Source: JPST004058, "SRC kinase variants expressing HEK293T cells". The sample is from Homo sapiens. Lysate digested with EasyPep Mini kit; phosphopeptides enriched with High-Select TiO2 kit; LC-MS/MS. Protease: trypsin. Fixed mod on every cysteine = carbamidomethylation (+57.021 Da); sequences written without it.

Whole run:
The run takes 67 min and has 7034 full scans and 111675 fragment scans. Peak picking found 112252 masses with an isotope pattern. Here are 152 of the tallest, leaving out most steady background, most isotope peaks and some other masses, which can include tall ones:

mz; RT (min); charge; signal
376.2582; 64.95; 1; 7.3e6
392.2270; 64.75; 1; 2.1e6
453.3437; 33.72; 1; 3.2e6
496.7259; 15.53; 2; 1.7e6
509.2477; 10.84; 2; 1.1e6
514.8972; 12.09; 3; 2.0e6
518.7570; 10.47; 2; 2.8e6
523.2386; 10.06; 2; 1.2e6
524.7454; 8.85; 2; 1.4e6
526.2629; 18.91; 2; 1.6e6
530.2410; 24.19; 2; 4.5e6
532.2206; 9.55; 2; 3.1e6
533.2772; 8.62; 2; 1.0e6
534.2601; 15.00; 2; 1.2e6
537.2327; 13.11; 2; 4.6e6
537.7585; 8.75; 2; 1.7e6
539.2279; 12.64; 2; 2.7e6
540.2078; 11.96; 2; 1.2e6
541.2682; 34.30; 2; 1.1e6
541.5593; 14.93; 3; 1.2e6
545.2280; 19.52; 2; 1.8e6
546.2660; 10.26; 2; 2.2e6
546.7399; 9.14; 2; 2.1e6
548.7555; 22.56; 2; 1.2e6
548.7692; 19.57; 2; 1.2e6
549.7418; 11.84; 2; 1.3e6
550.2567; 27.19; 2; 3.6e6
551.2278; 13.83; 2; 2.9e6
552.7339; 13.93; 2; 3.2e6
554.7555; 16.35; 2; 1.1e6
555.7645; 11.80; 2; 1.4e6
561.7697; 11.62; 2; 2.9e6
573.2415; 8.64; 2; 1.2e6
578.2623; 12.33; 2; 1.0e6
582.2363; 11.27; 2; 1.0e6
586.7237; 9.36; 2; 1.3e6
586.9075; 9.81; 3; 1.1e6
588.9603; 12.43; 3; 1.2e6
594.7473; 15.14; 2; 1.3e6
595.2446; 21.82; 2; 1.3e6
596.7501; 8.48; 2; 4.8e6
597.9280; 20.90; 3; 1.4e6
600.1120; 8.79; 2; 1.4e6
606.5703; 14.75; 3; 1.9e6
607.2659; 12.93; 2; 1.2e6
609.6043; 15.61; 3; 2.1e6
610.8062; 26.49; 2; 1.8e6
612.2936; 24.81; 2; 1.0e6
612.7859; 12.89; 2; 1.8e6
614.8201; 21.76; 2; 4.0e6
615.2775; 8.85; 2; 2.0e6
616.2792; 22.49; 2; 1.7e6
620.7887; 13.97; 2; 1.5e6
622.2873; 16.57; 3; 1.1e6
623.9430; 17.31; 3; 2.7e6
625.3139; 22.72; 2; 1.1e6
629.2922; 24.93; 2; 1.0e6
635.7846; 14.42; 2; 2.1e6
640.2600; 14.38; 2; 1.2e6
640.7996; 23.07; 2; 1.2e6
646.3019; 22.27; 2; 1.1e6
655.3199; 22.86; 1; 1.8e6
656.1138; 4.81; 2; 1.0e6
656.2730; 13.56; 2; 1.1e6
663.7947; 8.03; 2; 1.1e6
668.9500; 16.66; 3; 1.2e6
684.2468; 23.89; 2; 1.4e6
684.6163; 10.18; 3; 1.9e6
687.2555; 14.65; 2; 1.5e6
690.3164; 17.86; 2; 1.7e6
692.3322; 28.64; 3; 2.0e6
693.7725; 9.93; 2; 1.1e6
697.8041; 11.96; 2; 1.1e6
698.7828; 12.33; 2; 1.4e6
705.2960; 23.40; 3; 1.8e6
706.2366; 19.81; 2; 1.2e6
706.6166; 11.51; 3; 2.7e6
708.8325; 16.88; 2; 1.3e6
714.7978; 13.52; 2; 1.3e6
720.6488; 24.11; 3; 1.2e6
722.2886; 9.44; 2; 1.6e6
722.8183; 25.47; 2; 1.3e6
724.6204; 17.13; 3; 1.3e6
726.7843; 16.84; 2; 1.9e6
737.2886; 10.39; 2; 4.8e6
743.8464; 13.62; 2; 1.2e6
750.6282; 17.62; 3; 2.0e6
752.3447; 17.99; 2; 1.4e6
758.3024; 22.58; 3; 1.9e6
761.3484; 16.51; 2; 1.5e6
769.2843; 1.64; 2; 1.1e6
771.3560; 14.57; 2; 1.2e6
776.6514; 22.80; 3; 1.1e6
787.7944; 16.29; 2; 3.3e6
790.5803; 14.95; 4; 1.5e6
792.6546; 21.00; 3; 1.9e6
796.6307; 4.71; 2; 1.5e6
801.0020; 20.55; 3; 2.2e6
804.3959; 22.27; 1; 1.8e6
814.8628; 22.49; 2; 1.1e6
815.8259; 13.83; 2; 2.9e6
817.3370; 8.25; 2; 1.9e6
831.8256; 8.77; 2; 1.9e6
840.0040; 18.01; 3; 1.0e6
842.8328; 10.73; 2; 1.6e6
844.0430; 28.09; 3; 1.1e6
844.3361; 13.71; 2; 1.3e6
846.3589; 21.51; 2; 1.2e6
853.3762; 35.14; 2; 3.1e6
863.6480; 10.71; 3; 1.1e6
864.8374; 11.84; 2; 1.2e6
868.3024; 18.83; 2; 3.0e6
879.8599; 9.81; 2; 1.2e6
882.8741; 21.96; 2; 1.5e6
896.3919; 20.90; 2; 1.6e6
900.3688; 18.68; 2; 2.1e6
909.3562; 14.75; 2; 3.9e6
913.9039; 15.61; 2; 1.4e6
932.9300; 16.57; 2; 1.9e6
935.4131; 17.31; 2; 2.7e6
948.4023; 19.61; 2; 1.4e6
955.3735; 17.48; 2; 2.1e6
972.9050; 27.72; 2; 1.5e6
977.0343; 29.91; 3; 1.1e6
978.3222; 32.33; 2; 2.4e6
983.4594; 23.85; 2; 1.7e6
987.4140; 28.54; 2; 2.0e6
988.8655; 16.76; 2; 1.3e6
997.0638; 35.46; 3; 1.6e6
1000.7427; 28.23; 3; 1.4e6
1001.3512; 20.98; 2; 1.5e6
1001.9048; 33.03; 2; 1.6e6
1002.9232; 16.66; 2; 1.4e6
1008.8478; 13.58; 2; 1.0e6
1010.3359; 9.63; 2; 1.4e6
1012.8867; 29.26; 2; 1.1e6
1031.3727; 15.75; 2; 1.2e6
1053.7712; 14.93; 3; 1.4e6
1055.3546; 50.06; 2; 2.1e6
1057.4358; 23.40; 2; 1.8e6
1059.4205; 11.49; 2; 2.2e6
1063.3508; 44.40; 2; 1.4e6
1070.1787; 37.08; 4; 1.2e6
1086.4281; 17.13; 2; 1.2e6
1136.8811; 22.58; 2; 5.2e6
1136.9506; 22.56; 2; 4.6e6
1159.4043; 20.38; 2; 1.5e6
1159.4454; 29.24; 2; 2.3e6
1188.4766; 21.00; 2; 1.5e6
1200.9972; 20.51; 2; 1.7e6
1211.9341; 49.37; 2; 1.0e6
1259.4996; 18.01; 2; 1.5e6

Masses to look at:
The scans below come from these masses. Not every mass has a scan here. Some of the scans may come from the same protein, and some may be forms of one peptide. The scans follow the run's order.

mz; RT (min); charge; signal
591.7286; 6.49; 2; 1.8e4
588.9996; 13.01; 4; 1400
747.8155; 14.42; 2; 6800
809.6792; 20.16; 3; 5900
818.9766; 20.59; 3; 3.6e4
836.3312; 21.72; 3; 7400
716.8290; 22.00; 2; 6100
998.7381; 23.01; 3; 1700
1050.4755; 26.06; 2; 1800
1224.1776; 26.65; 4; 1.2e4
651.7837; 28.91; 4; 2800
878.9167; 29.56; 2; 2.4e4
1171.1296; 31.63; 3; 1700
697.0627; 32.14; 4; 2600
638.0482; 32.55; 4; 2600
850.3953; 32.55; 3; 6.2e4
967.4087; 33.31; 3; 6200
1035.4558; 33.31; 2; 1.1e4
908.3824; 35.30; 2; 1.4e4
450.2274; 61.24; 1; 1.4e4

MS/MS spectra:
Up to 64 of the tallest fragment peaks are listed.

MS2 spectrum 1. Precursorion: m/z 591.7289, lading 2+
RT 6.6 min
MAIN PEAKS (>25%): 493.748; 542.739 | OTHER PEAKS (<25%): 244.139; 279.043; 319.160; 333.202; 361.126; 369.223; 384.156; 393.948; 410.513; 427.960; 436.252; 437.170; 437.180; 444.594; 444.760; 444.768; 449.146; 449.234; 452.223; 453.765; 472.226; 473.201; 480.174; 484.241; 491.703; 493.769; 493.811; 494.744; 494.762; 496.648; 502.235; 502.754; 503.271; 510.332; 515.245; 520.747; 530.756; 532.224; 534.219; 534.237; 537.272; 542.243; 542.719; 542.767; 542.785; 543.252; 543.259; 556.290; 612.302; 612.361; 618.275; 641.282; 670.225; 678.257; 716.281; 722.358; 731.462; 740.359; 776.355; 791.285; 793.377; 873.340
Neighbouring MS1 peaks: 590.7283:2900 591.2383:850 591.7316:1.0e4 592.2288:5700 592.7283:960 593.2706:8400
What it could be:
1. LAPAT(+79.97)S(+79.97)YDGK | 30%
2. LAPAT(+79.97)SY(+79.97)DGK | 15%
3. LAPATS(+79.97)Y(+79.97)DGK | 10%
4. none of these | 45%
Protein: FHF complex subunit HOOK-interacting protein 2B (FHIP2B, Q86V87), if the peptide is right
Peak assignments for the leading candidate:
319.160: y3
436.252: b5-H3PO4
534.237: b5
542.739: precursor-H3PO4++

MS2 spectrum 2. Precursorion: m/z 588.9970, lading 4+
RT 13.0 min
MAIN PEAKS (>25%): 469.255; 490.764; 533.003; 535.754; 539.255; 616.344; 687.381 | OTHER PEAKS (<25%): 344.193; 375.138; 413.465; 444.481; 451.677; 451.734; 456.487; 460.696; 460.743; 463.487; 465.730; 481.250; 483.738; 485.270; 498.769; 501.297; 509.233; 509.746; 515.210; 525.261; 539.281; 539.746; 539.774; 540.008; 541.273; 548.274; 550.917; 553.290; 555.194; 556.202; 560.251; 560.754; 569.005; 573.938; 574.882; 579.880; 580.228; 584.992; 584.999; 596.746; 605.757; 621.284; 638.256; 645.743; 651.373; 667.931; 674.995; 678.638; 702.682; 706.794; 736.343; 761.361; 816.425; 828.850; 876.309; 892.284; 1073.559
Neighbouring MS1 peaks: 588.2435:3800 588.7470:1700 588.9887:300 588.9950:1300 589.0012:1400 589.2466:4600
What it could be:
1. HS(+79.97)TASHS(+79.97)SSHTSGIEADTKPR | 5%
2. HS(+79.97)TASHSS(+79.97)SHTSGIEADTKPR | 5%
3. HSTASHS(+79.97)S(+79.97)SHTSGIEADTKPR | 5%
4. HS(+79.97)TAS(+79.97)HSSSHTSGIEADTKPR | 5%
5. none of these | 80%
Protein: FERM domain-containing protein 6 (FRMD6, Q96NE9), if the peptide is right
Peak assignments for the leading candidate:
344.193: y6++
456.487: b12+++
556.202: b15+++
579.880: b16+++
616.344: y5
687.381: y6
816.425: y7
1073.559: y10

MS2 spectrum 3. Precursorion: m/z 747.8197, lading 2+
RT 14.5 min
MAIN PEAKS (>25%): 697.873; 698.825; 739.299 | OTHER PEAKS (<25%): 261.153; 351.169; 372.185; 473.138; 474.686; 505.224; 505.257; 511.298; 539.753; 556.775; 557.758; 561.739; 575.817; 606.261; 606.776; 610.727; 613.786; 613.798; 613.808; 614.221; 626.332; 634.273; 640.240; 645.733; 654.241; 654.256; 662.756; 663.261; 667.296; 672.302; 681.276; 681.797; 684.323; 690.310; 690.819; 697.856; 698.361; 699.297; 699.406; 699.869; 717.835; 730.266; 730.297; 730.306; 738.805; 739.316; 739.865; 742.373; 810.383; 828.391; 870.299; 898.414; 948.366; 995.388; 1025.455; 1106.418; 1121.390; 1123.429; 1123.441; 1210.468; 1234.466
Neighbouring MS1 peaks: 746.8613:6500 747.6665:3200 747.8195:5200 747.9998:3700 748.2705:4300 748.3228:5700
What it could be:
1. GLNSQS(+79.97)SDDHLNK | 75%
2. GLNSQSS(+79.97)DDHLNK | 20%
Protein: Nuclear envelope pore membrane protein POM 121C (POM121C, A8CG34) (or a close relative)
Peak assignments for the leading candidate:
261.153: y2
372.185: b4
511.298: y4
626.332: y5
654.241: y11-NH3++
662.756: y11++
663.261: y11++ isotope
698.825: precursor-H3PO4++
738.805: precursor-H2O++
739.299: precursor-NH3++
810.383: y7-H2O
828.391: y7
995.388: y8
1025.455: y9-H3PO4
1106.418: y9-NH3
1121.390: b10
1123.441: y9
1210.468: y10
1234.466: b11

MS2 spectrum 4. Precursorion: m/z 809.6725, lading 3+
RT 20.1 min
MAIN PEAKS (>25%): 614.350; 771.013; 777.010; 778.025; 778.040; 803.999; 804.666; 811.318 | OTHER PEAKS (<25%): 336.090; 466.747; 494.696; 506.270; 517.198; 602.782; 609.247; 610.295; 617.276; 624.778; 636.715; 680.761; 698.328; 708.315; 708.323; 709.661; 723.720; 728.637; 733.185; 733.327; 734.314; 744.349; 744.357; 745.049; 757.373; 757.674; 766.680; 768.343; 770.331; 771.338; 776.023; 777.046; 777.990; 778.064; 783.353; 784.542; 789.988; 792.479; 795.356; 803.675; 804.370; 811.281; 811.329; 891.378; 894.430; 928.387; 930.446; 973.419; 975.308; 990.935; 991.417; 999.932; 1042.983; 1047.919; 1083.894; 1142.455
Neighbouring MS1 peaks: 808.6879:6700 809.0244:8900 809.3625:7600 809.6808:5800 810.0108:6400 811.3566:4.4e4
What it could be:
1. IREEELCHHSSSS(+79.97)T(+79.97)PLAADK | 30%
2. IREEELCHHSSS(+79.97)ST(+79.97)PLAADK | 10%
3. IREEELCHHS(+79.97)SSST(+79.97)PLAADK | 10%
4. IREEELCHHSS(+79.97)SST(+79.97)PLAADK | 10%
5. none of these | 40%
Protein: Nuclear envelope pore membrane protein POM 121C (POM121C, A8CG34), if the peptide is right
Peak assignments for the leading candidate:
602.782: b9++
614.350: y6
680.761: y12++
733.327: b12++
777.010: precursor-H3PO4+++
795.356: y7
803.675: precursor-H2O+++
803.999: precursor-NH3+++
1047.919: b17++

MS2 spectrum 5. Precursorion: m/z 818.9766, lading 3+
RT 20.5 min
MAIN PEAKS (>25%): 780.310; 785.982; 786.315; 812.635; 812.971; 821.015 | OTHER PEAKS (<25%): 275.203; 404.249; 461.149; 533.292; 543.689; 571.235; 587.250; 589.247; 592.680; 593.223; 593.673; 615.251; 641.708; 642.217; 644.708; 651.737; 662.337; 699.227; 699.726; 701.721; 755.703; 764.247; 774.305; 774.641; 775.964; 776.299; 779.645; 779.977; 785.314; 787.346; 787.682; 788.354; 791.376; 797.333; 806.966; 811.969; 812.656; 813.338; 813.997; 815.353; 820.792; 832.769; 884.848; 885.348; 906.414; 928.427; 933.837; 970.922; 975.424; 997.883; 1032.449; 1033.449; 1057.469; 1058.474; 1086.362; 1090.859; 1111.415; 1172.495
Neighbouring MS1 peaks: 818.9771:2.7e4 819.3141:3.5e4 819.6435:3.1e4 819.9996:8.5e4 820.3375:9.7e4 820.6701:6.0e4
What it could be:
1. S(+79.97)M(+15.99)GMASLLDGGS(+79.97)GGGDYHHHHR | 15%
2. S(+79.97)M(+15.99)GMAS(+79.97)LLDGGSGGGDYHHHHR | 10%
3. SMGM(+15.99)AS(+79.97)LLDGGS(+79.97)GGGDYHHHHR | 5%
4. none of these | 70%
Protein: Hepatocyte nuclear factor 6 (ONECUT1, Q9UBC0), if the peptide is right
Peak assignments for the leading candidate:
786.315: precursor-H3PO4+++
812.971: precursor-H2O+++
1058.474: y8
1172.495: y10

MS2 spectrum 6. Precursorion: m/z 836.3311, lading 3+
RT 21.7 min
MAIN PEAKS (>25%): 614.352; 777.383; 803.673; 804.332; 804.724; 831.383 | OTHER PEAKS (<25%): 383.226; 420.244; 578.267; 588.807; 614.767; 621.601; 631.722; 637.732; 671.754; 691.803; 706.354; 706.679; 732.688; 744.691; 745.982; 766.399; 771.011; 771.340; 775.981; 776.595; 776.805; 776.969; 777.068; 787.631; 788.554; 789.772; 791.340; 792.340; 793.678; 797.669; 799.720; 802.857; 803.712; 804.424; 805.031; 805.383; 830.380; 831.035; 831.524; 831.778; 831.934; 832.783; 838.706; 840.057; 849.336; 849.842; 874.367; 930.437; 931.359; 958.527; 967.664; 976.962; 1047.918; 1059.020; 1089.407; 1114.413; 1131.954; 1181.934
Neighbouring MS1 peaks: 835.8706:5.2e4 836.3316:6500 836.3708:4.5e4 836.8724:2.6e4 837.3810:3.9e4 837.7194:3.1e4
What it could be:
1. IREEELCHHS(+79.97)S(+79.97)SST(+79.97)PLAADK | 10%
2. IREEELCHHS(+79.97)S(+79.97)SS(+79.97)TPLAADK | 5%
3. IREEELCHHS(+79.97)S(+79.97)S(+79.97)STPLAADK | 5%
4. IREEELCHHS(+79.97)SSS(+79.97)T(+79.97)PLAADK | 5%
5. none of these | 75%
Protein: Nuclear envelope pore membrane protein POM 121C (POM121C, A8CG34), if the peptide is right
Peak assignments for the leading candidate:
614.352: y6
671.754: y12-H3PO4++
803.673: precursor-H3PO4+++
930.437: b7
1114.413: b18-H2O++
1131.954: b19-H3PO4++

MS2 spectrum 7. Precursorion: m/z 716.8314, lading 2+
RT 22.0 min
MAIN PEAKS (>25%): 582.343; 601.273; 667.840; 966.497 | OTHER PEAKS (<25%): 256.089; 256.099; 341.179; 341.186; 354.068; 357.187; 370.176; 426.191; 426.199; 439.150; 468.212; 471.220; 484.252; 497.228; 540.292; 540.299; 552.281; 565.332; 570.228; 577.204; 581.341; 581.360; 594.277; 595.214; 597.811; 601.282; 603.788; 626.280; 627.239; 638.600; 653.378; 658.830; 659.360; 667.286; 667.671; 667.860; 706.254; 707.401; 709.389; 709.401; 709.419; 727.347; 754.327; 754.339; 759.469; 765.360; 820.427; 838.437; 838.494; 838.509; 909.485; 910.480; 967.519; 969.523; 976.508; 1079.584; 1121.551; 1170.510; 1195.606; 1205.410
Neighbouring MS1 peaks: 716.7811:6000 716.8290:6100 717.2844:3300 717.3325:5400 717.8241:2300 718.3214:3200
What it could be:
1. S(+79.97)ADIGAEGAPSHLK | 99%
Protein: Zinc finger protein 646 (ZNF646, O15015)
Peak assignments:
256.089: b3-H3PO4
354.068: b3
426.199: b5-H3PO4
497.228: b6-H3PO4
540.292: y11++
577.204: b6-H2O
581.341: y5
595.214: b6
597.811: y12++
626.280: b7-H3PO4
667.840: precursor-H3PO4++
706.254: b7-H2O
709.401: y7
754.339: b9-H3PO4
820.427: y8-H2O
838.437: y8
909.485: y9
966.497: y10
1079.584: y11

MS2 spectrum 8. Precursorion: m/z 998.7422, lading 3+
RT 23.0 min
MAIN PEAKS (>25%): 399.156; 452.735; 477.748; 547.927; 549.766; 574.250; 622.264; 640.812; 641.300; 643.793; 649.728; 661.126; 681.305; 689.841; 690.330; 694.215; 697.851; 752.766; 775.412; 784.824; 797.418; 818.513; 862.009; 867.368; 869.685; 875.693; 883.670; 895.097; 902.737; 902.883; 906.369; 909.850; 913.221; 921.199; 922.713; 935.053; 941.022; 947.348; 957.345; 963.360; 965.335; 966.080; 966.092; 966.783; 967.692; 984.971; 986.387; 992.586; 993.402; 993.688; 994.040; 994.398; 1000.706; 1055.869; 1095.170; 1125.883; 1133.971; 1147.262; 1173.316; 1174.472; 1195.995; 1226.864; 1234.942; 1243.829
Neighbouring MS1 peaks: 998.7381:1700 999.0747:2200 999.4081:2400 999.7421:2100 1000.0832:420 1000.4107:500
What it could be:
1. SAGCGGGGGAGGGGGSSSGGGSPQSY(+79.97)EELQTQR | 15%
2. SAGCGGGGGAGGGGGSSSGGGSPQS(+79.97)YEELQTQR | 15%
3. S(+79.97)AGCGGGGGAGGGGGSSSGGGSPQSYEELQTQR | 10%
4. SAGCGGGGGAGGGGGSSSGGGS(+79.97)PQSYEELQTQR | 10%
5. none of these | 50%
Protein: Twist-related protein 1 (TWIST1, Q15672), if the peptide is right
Peak assignments for the leading candidate:
966.080: precursor-H3PO4+++
1195.995: y25++

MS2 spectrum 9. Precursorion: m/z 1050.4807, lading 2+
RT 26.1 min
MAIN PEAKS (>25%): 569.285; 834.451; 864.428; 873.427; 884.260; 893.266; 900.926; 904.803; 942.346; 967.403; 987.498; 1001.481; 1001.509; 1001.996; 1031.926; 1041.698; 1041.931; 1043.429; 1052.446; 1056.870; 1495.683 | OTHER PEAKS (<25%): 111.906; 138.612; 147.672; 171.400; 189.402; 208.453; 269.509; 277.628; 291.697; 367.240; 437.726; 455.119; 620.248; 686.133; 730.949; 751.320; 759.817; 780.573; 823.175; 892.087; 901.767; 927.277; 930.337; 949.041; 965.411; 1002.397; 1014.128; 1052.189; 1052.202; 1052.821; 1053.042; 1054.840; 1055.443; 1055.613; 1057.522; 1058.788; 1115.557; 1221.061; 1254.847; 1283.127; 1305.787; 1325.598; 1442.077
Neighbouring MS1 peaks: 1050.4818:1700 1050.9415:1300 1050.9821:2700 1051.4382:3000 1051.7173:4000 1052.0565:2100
What it could be:
1. DDFVQIGKGPTNNT(+79.97)CVVR | 35%
2. DDFVQIGKGPT(+79.97)NNTCVVR | 25%
3. none of these | 40%
Protein: Nuclear pore membrane glycoprotein 210 (NUP210, Q8TEM1), if the peptide is right
Peak assignments for the leading candidate:
1001.481: precursor-H3PO4++
1043.429: y8
1057.522: b10
1325.598: y11
1495.683: y13

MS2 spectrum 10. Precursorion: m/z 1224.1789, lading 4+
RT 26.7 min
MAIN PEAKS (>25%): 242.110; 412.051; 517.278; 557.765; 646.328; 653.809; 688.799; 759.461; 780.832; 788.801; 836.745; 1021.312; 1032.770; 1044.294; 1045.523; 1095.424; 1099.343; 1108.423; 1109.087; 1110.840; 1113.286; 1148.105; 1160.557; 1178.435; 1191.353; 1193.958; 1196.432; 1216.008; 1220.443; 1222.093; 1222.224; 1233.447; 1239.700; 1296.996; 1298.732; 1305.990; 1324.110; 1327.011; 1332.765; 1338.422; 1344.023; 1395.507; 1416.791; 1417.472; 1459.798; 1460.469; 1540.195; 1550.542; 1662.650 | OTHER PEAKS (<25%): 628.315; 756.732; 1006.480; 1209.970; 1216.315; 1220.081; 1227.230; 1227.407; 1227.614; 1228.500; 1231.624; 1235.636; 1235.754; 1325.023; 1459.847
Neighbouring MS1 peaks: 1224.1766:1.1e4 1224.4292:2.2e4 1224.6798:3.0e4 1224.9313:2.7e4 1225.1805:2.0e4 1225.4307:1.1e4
What it could be: no peptide assigned

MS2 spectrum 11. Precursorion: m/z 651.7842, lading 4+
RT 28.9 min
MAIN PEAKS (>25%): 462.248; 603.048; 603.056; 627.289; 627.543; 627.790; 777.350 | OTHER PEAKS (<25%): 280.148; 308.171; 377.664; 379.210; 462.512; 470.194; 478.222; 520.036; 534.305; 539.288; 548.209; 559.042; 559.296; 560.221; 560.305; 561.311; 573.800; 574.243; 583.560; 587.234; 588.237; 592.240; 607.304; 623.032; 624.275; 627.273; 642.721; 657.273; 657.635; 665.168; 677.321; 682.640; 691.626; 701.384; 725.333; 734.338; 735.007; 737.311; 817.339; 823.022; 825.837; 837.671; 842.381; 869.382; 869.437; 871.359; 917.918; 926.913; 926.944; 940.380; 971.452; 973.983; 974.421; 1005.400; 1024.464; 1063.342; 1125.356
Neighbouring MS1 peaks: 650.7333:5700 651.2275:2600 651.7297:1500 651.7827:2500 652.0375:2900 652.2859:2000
What it could be:
1. HGLAT(+79.97)PPLSSTLRS(+79.97)PSHS(+79.97)PEHR | 30%
2. HGLAT(+79.97)PPLSSTLRSPS(+79.97)HS(+79.97)PEHR | 10%
3. HGLAT(+79.97)PPLSS(+79.97)TLRSPSHS(+79.97)PEHR | 10%
4. none of these | 50%
Protein: Centrosomal protein of 135 kDa (CEP135, Q66GS9), if the peptide is right
Peak assignments for the leading candidate:
280.148: b6-H3PO4++
308.171: b3
377.664: b7++
379.210: b4
462.248: b5-H3PO4
559.296: b6-H3PO4
560.221: b5
627.289: precursor-H3PO4++++
627.543: precursor-H3PO4++++ isotope
627.790: precursor-H3PO4++++ 2nd isotope
657.273: b6
817.339: y13-NH3++
823.022: y21+++
825.837: y13++
974.421: y16++

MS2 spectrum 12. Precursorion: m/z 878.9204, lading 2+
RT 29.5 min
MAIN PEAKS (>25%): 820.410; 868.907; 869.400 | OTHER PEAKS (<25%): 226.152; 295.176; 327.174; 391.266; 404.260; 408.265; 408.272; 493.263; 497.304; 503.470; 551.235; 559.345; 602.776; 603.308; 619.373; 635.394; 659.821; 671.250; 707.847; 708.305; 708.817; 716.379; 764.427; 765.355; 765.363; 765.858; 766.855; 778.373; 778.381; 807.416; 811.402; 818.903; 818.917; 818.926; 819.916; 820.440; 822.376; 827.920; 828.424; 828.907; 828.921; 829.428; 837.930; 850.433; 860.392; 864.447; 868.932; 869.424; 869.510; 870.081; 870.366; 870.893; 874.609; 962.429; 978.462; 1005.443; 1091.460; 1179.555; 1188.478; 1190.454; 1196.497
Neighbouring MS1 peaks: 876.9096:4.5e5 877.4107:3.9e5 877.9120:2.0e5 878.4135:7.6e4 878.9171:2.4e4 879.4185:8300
What it could be: unidentified

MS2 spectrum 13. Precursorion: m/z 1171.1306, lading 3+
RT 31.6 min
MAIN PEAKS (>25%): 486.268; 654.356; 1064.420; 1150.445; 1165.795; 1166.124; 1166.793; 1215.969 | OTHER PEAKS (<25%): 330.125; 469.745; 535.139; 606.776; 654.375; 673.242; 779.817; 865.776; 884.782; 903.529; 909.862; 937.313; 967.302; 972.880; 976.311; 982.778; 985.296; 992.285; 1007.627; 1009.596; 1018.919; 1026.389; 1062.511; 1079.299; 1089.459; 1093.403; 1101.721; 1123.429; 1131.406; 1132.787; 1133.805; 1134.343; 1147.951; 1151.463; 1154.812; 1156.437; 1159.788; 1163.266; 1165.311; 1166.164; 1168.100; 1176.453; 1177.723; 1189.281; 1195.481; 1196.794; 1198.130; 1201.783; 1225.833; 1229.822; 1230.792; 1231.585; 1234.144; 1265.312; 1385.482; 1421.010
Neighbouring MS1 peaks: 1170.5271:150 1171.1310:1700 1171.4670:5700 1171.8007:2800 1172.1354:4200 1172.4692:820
What it could be:
1. EAELES(+79.97)PEVM(+15.99)PEEEDEDDEDGGEEAPAPGGAGK picked at isotope +1 | 55%
2. none of these | 45%
Protein: SURP and G-patch domain-containing protein 2 (SUGP2, Q8IX01), if the peptide is right
Peak assignments:
330.125: b3
486.268: y6
606.776: y14++
654.356: y8
972.880: y20++
1064.420: b9
1093.403: y22-NH3++
1150.445: y23++

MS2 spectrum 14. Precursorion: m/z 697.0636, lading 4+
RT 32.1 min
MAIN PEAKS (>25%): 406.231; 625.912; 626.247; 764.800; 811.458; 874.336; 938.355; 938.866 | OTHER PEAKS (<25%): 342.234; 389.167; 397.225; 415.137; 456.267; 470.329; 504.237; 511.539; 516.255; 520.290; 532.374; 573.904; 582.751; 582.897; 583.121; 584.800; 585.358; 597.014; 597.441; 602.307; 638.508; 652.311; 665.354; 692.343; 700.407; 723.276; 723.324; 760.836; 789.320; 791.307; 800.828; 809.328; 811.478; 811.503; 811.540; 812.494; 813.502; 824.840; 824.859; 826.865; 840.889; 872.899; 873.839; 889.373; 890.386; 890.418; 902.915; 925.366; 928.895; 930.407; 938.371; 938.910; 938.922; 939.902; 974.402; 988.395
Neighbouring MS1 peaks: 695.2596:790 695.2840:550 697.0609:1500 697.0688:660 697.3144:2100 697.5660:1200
What it could be:
1. RKVS(+79.97)GDSS(+79.97)HTETTAEEVPEDPLLK | 25%
2. RKVS(+79.97)GDS(+79.97)SHTETTAEEVPEDPLLK | 25%
3. RKVSGDS(+79.97)S(+79.97)HTETTAEEVPEDPLLK | 10%
4. RKVS(+79.97)GDSSHT(+79.97)ETTAEEVPEDPLLK | 10%
5. none of these | 30%
Protein: BCL-6 corepressor (BCOR, Q6W2J9), if the peptide is right
Peak assignments for the leading candidate:
397.225: y7-H2O++
406.231: y7++
470.329: y4
520.290: y9++
582.897: b15+++
584.800: y10++
585.358: y5
625.912: b16+++
626.247: b16+++ isotope
665.354: internal-PEDPLL
723.276: b12++
723.324: b6
764.800: b13-H2O++
809.328: b14++
811.458: y7
824.859: b15-H3PO4++
873.839: b15++
889.373: b16-H3PO4++
938.355: b16++
938.910: b17-H3PO4++

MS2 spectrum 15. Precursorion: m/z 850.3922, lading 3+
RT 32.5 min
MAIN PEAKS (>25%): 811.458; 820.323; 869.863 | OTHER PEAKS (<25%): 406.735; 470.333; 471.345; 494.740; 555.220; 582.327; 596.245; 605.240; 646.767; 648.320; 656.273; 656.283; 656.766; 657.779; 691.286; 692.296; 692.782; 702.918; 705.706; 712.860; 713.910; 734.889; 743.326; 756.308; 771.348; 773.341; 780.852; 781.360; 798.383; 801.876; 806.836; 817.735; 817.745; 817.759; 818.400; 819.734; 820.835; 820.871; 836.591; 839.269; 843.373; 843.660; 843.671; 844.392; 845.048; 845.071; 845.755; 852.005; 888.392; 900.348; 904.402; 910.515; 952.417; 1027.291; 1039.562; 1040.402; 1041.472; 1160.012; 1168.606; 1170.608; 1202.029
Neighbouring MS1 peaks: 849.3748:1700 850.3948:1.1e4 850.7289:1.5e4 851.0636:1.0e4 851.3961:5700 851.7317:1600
What it could be:
1. KVSGDSSHT(+79.97)ETTAEEVPEDPLLK | 20%
2. KVS(+79.97)GDSSHTETTAEEVPEDPLLK | 15%
3. KVSGDSS(+79.97)HTETTAEEVPEDPLLK | 15%
4. KVSGDSSHTET(+79.97)TAEEVPEDPLLK | 15%
5. none of these | 35%
Protein: BCL-6 corepressor (BCOR, Q6W2J9), if the peptide is right
Peak assignments for the leading candidate:
470.333: y4
596.245: b11-H2O++
605.240: b11++
646.767: b12-H2O++
691.286: b13++
712.860: y13-NH3++
771.348: b15-H3PO4++
781.360: b8-NH3
798.383: b8
811.458: y7
817.735: precursor-H3PO4+++
820.323: b15++
820.871: b16-H3PO4++
844.392: precursor-H2O+++
869.863: b16++
910.515: y8
1039.562: y9
1168.606: y10
1202.029: b22++

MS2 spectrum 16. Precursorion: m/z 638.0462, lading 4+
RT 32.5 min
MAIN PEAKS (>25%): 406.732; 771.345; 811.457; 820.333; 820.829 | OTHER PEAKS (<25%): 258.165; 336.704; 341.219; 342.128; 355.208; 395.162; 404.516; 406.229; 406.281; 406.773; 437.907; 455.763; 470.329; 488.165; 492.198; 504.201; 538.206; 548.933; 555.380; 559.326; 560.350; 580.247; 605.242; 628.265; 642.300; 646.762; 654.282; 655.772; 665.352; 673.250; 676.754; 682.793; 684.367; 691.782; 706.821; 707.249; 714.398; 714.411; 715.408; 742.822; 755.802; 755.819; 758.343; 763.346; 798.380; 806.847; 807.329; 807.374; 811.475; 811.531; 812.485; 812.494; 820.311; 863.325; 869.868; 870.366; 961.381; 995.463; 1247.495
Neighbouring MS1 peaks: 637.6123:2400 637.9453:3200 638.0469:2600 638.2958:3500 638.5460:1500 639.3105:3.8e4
What it could be:
1. KVS(+79.97)GDSSHTETTAEEVPEDPLLK | 20%
2. KVSGDSSHT(+79.97)ETTAEEVPEDPLLK | 20%
3. KVSGDSS(+79.97)HTETTAEEVPEDPLLK | 20%
4. KVSGDS(+79.97)SHTETTAEEVPEDPLLK | 15%
5. none of these | 25%
Protein: BCL-6 corepressor (BCOR, Q6W2J9), if the peptide is right
Peak assignments for the leading candidate:
342.128: internal-PED
395.162: b3
406.229: y7++
455.763: y8++
470.329: y4
504.201: b14+++
580.247: b16+++
605.242: b11++
642.300: b13-H3PO4++
646.762: b12-H2O++
655.772: b12++
665.352: internal-PEDPLL
706.821: b14-H3PO4++
714.398: y6
755.802: b14++
771.345: b15-H3PO4++
811.457: y7
820.333: b15++
820.829: b15++ isotope
869.868: b16++
961.381: b9-H2O

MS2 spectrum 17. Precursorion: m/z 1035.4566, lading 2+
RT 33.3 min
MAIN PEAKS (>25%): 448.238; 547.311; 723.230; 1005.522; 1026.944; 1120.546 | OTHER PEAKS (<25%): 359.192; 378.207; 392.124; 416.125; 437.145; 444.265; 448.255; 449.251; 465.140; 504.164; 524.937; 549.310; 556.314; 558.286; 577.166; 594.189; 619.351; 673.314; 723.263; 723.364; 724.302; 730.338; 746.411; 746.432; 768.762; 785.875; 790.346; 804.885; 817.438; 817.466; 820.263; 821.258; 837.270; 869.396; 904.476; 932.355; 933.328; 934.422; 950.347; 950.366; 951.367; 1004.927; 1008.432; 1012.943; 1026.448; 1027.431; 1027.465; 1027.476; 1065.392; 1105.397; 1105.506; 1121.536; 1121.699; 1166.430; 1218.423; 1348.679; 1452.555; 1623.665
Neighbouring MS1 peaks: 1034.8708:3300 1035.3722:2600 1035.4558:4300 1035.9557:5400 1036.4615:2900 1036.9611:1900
What it could be:
1. SDMMEENIDTSAQAVAETK | 99%
Protein: High mobility group nucleosome-binding domain-containing protein 5 (HMGN5, P82970)
Peak assignments:
359.192: y3-H2O
448.238: y4
465.140: b4
547.311: y5
594.189: b5
723.230: b6
730.338: y14-NH3++
746.411: y7
817.438: y8
837.270: b7
904.476: y9
932.355: b8-H2O
933.328: b8-NH3
934.422: y17++
950.366: b8
951.367: b8 isotope
1005.522: y10
1026.448: precursor-H2O++
1026.944: precursor-NH3++
1065.392: b9
1120.546: y11
1166.430: b10
1452.555: b13

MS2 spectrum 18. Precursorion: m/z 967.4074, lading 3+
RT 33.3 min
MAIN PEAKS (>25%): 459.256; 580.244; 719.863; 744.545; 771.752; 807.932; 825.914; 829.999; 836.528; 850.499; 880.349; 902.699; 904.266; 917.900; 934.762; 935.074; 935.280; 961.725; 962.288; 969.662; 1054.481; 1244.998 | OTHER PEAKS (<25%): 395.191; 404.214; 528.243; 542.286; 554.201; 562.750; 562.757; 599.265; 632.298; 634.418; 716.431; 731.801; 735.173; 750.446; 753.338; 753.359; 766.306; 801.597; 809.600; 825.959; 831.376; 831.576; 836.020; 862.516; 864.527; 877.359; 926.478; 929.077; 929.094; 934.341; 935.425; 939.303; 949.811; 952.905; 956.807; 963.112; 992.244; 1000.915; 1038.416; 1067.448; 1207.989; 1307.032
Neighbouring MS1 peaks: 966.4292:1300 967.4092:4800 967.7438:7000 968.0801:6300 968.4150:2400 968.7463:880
What it could be:
1. SHSESASPSALSSS(+79.97)PNNLS(+79.97)PTGWSQPK | 30%
2. SHSESASPSALSS(+79.97)SPNNLS(+79.97)PTGWSQPK | 5%
3. SHSESASPSALS(+79.97)SSPNNLS(+79.97)PTGWSQPK | 5%
4. none of these | 60%
Protein: RAF proto-oncogene serine/threonine-protein kinase (RAF1, P04049), if the peptide is right
Peak assignments for the leading candidate:
459.256: y4
753.338: y13++
831.376: y15-H3PO4++
880.349: y15++
934.762: precursor-H3PO4+++
961.725: precursor-NH3+++
1054.481: b11
1067.448: y9

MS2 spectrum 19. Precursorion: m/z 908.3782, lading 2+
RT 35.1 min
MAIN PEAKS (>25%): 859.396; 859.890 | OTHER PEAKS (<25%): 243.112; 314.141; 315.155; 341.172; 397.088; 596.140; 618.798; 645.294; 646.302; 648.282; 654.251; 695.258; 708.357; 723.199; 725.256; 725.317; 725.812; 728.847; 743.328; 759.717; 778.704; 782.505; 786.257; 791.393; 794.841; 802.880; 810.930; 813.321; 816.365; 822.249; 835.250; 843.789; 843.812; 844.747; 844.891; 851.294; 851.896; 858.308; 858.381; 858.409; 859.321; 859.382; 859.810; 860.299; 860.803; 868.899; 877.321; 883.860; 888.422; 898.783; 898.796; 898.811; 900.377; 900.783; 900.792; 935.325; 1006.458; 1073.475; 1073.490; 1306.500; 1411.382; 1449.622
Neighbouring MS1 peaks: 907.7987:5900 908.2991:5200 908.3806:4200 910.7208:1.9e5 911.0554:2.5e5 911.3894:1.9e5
What it could be:
1. KAS(+79.97)PPSGLWS(+79.97)PAYASH | 70%
2. KAS(+79.97)PPSGLWSPAY(+79.97)ASH | 10%
3. KAS(+79.97)PPS(+79.97)GLWSPAYASH | 5%
4. none of these | 15%
Protein: Nuclear pore membrane glycoprotein 210 (NUP210, Q8TEM1)
Peak assignments for the leading candidate:
243.112: y2
314.141: y3
645.294: y6
648.282: b6
725.317: y13++
859.396: precursor-H3PO4++
1073.475: b10-H3PO4
1449.622: y13

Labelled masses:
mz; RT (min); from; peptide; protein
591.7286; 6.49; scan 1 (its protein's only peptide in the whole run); LAPAT(+79.97)S(+79.97)YDGK (only a guess); FHIP2B, if the peptide is right (rests on one peptide)
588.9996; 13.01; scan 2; HS(+79.97)TASHS(+79.97)SSHTSGIEADTKPR (only a guess); FRMD6, if the peptide is right
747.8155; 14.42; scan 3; GLNSQS(+79.97)SDDHLNK (site uncertain); POM121C (or a close relative)
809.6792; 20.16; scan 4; IREEELCHHSSSS(+79.97)T(+79.97)PLAADK (only a guess); POM121C, if the peptide is right
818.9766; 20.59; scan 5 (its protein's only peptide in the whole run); S(+79.97)M(+15.99)GMASLLDGGS(+79.97)GGGDYHHHHR (only a guess); ONECUT1, if the peptide is right (rests on one peptide)
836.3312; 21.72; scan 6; IREEELCHHS(+79.97)S(+79.97)SST(+79.97)PLAADK (only a guess); POM121C, if the peptide is right
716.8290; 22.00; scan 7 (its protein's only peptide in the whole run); S(+79.97)ADIGAEGAPSHLK; ZNF646 (rests on one peptide)
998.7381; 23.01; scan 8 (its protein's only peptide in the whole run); SAGCGGGGGAGGGGGSSSGGGSPQSY(+79.97)EELQTQR (only a guess); TWIST1, if the peptide is right (rests on one peptide)
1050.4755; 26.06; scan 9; DDFVQIGKGPTNNT(+79.97)CVVR (only a guess); NUP210, if the peptide is right
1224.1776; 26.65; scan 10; unlabelled; -
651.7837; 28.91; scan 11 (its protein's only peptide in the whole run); HGLAT(+79.97)PPLSSTLRS(+79.97)PSHS(+79.97)PEHR (only a guess); CEP135, if the peptide is right (rests on one peptide)
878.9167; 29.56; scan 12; unlabelled; -
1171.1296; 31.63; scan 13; EAELES(+79.97)PEVM(+15.99)PEEEDEDDEDGGEEAPAPGGAGK picked at isotope +1 (uncertain); SUGP2, if the peptide is right
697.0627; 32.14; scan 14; RKVS(+79.97)GDSS(+79.97)HTETTAEEVPEDPLLK (only a guess); BCOR, if the peptide is right
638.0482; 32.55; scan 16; KVS(+79.97)GDSSHTETTAEEVPEDPLLK (only a guess); BCOR, if the peptide is right
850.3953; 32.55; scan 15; KVSGDSSHT(+79.97)ETTAEEVPEDPLLK (only a guess); BCOR, if the peptide is right
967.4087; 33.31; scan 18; SHSESASPSALSSS(+79.97)PNNLS(+79.97)PTGWSQPK (only a guess); RAF1, if the peptide is right
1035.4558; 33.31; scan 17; SDMMEENIDTSAQAVAETK; HMGN5
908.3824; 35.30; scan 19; KAS(+79.97)PPSGLWS(+79.97)PAYASH (site uncertain); NUP210
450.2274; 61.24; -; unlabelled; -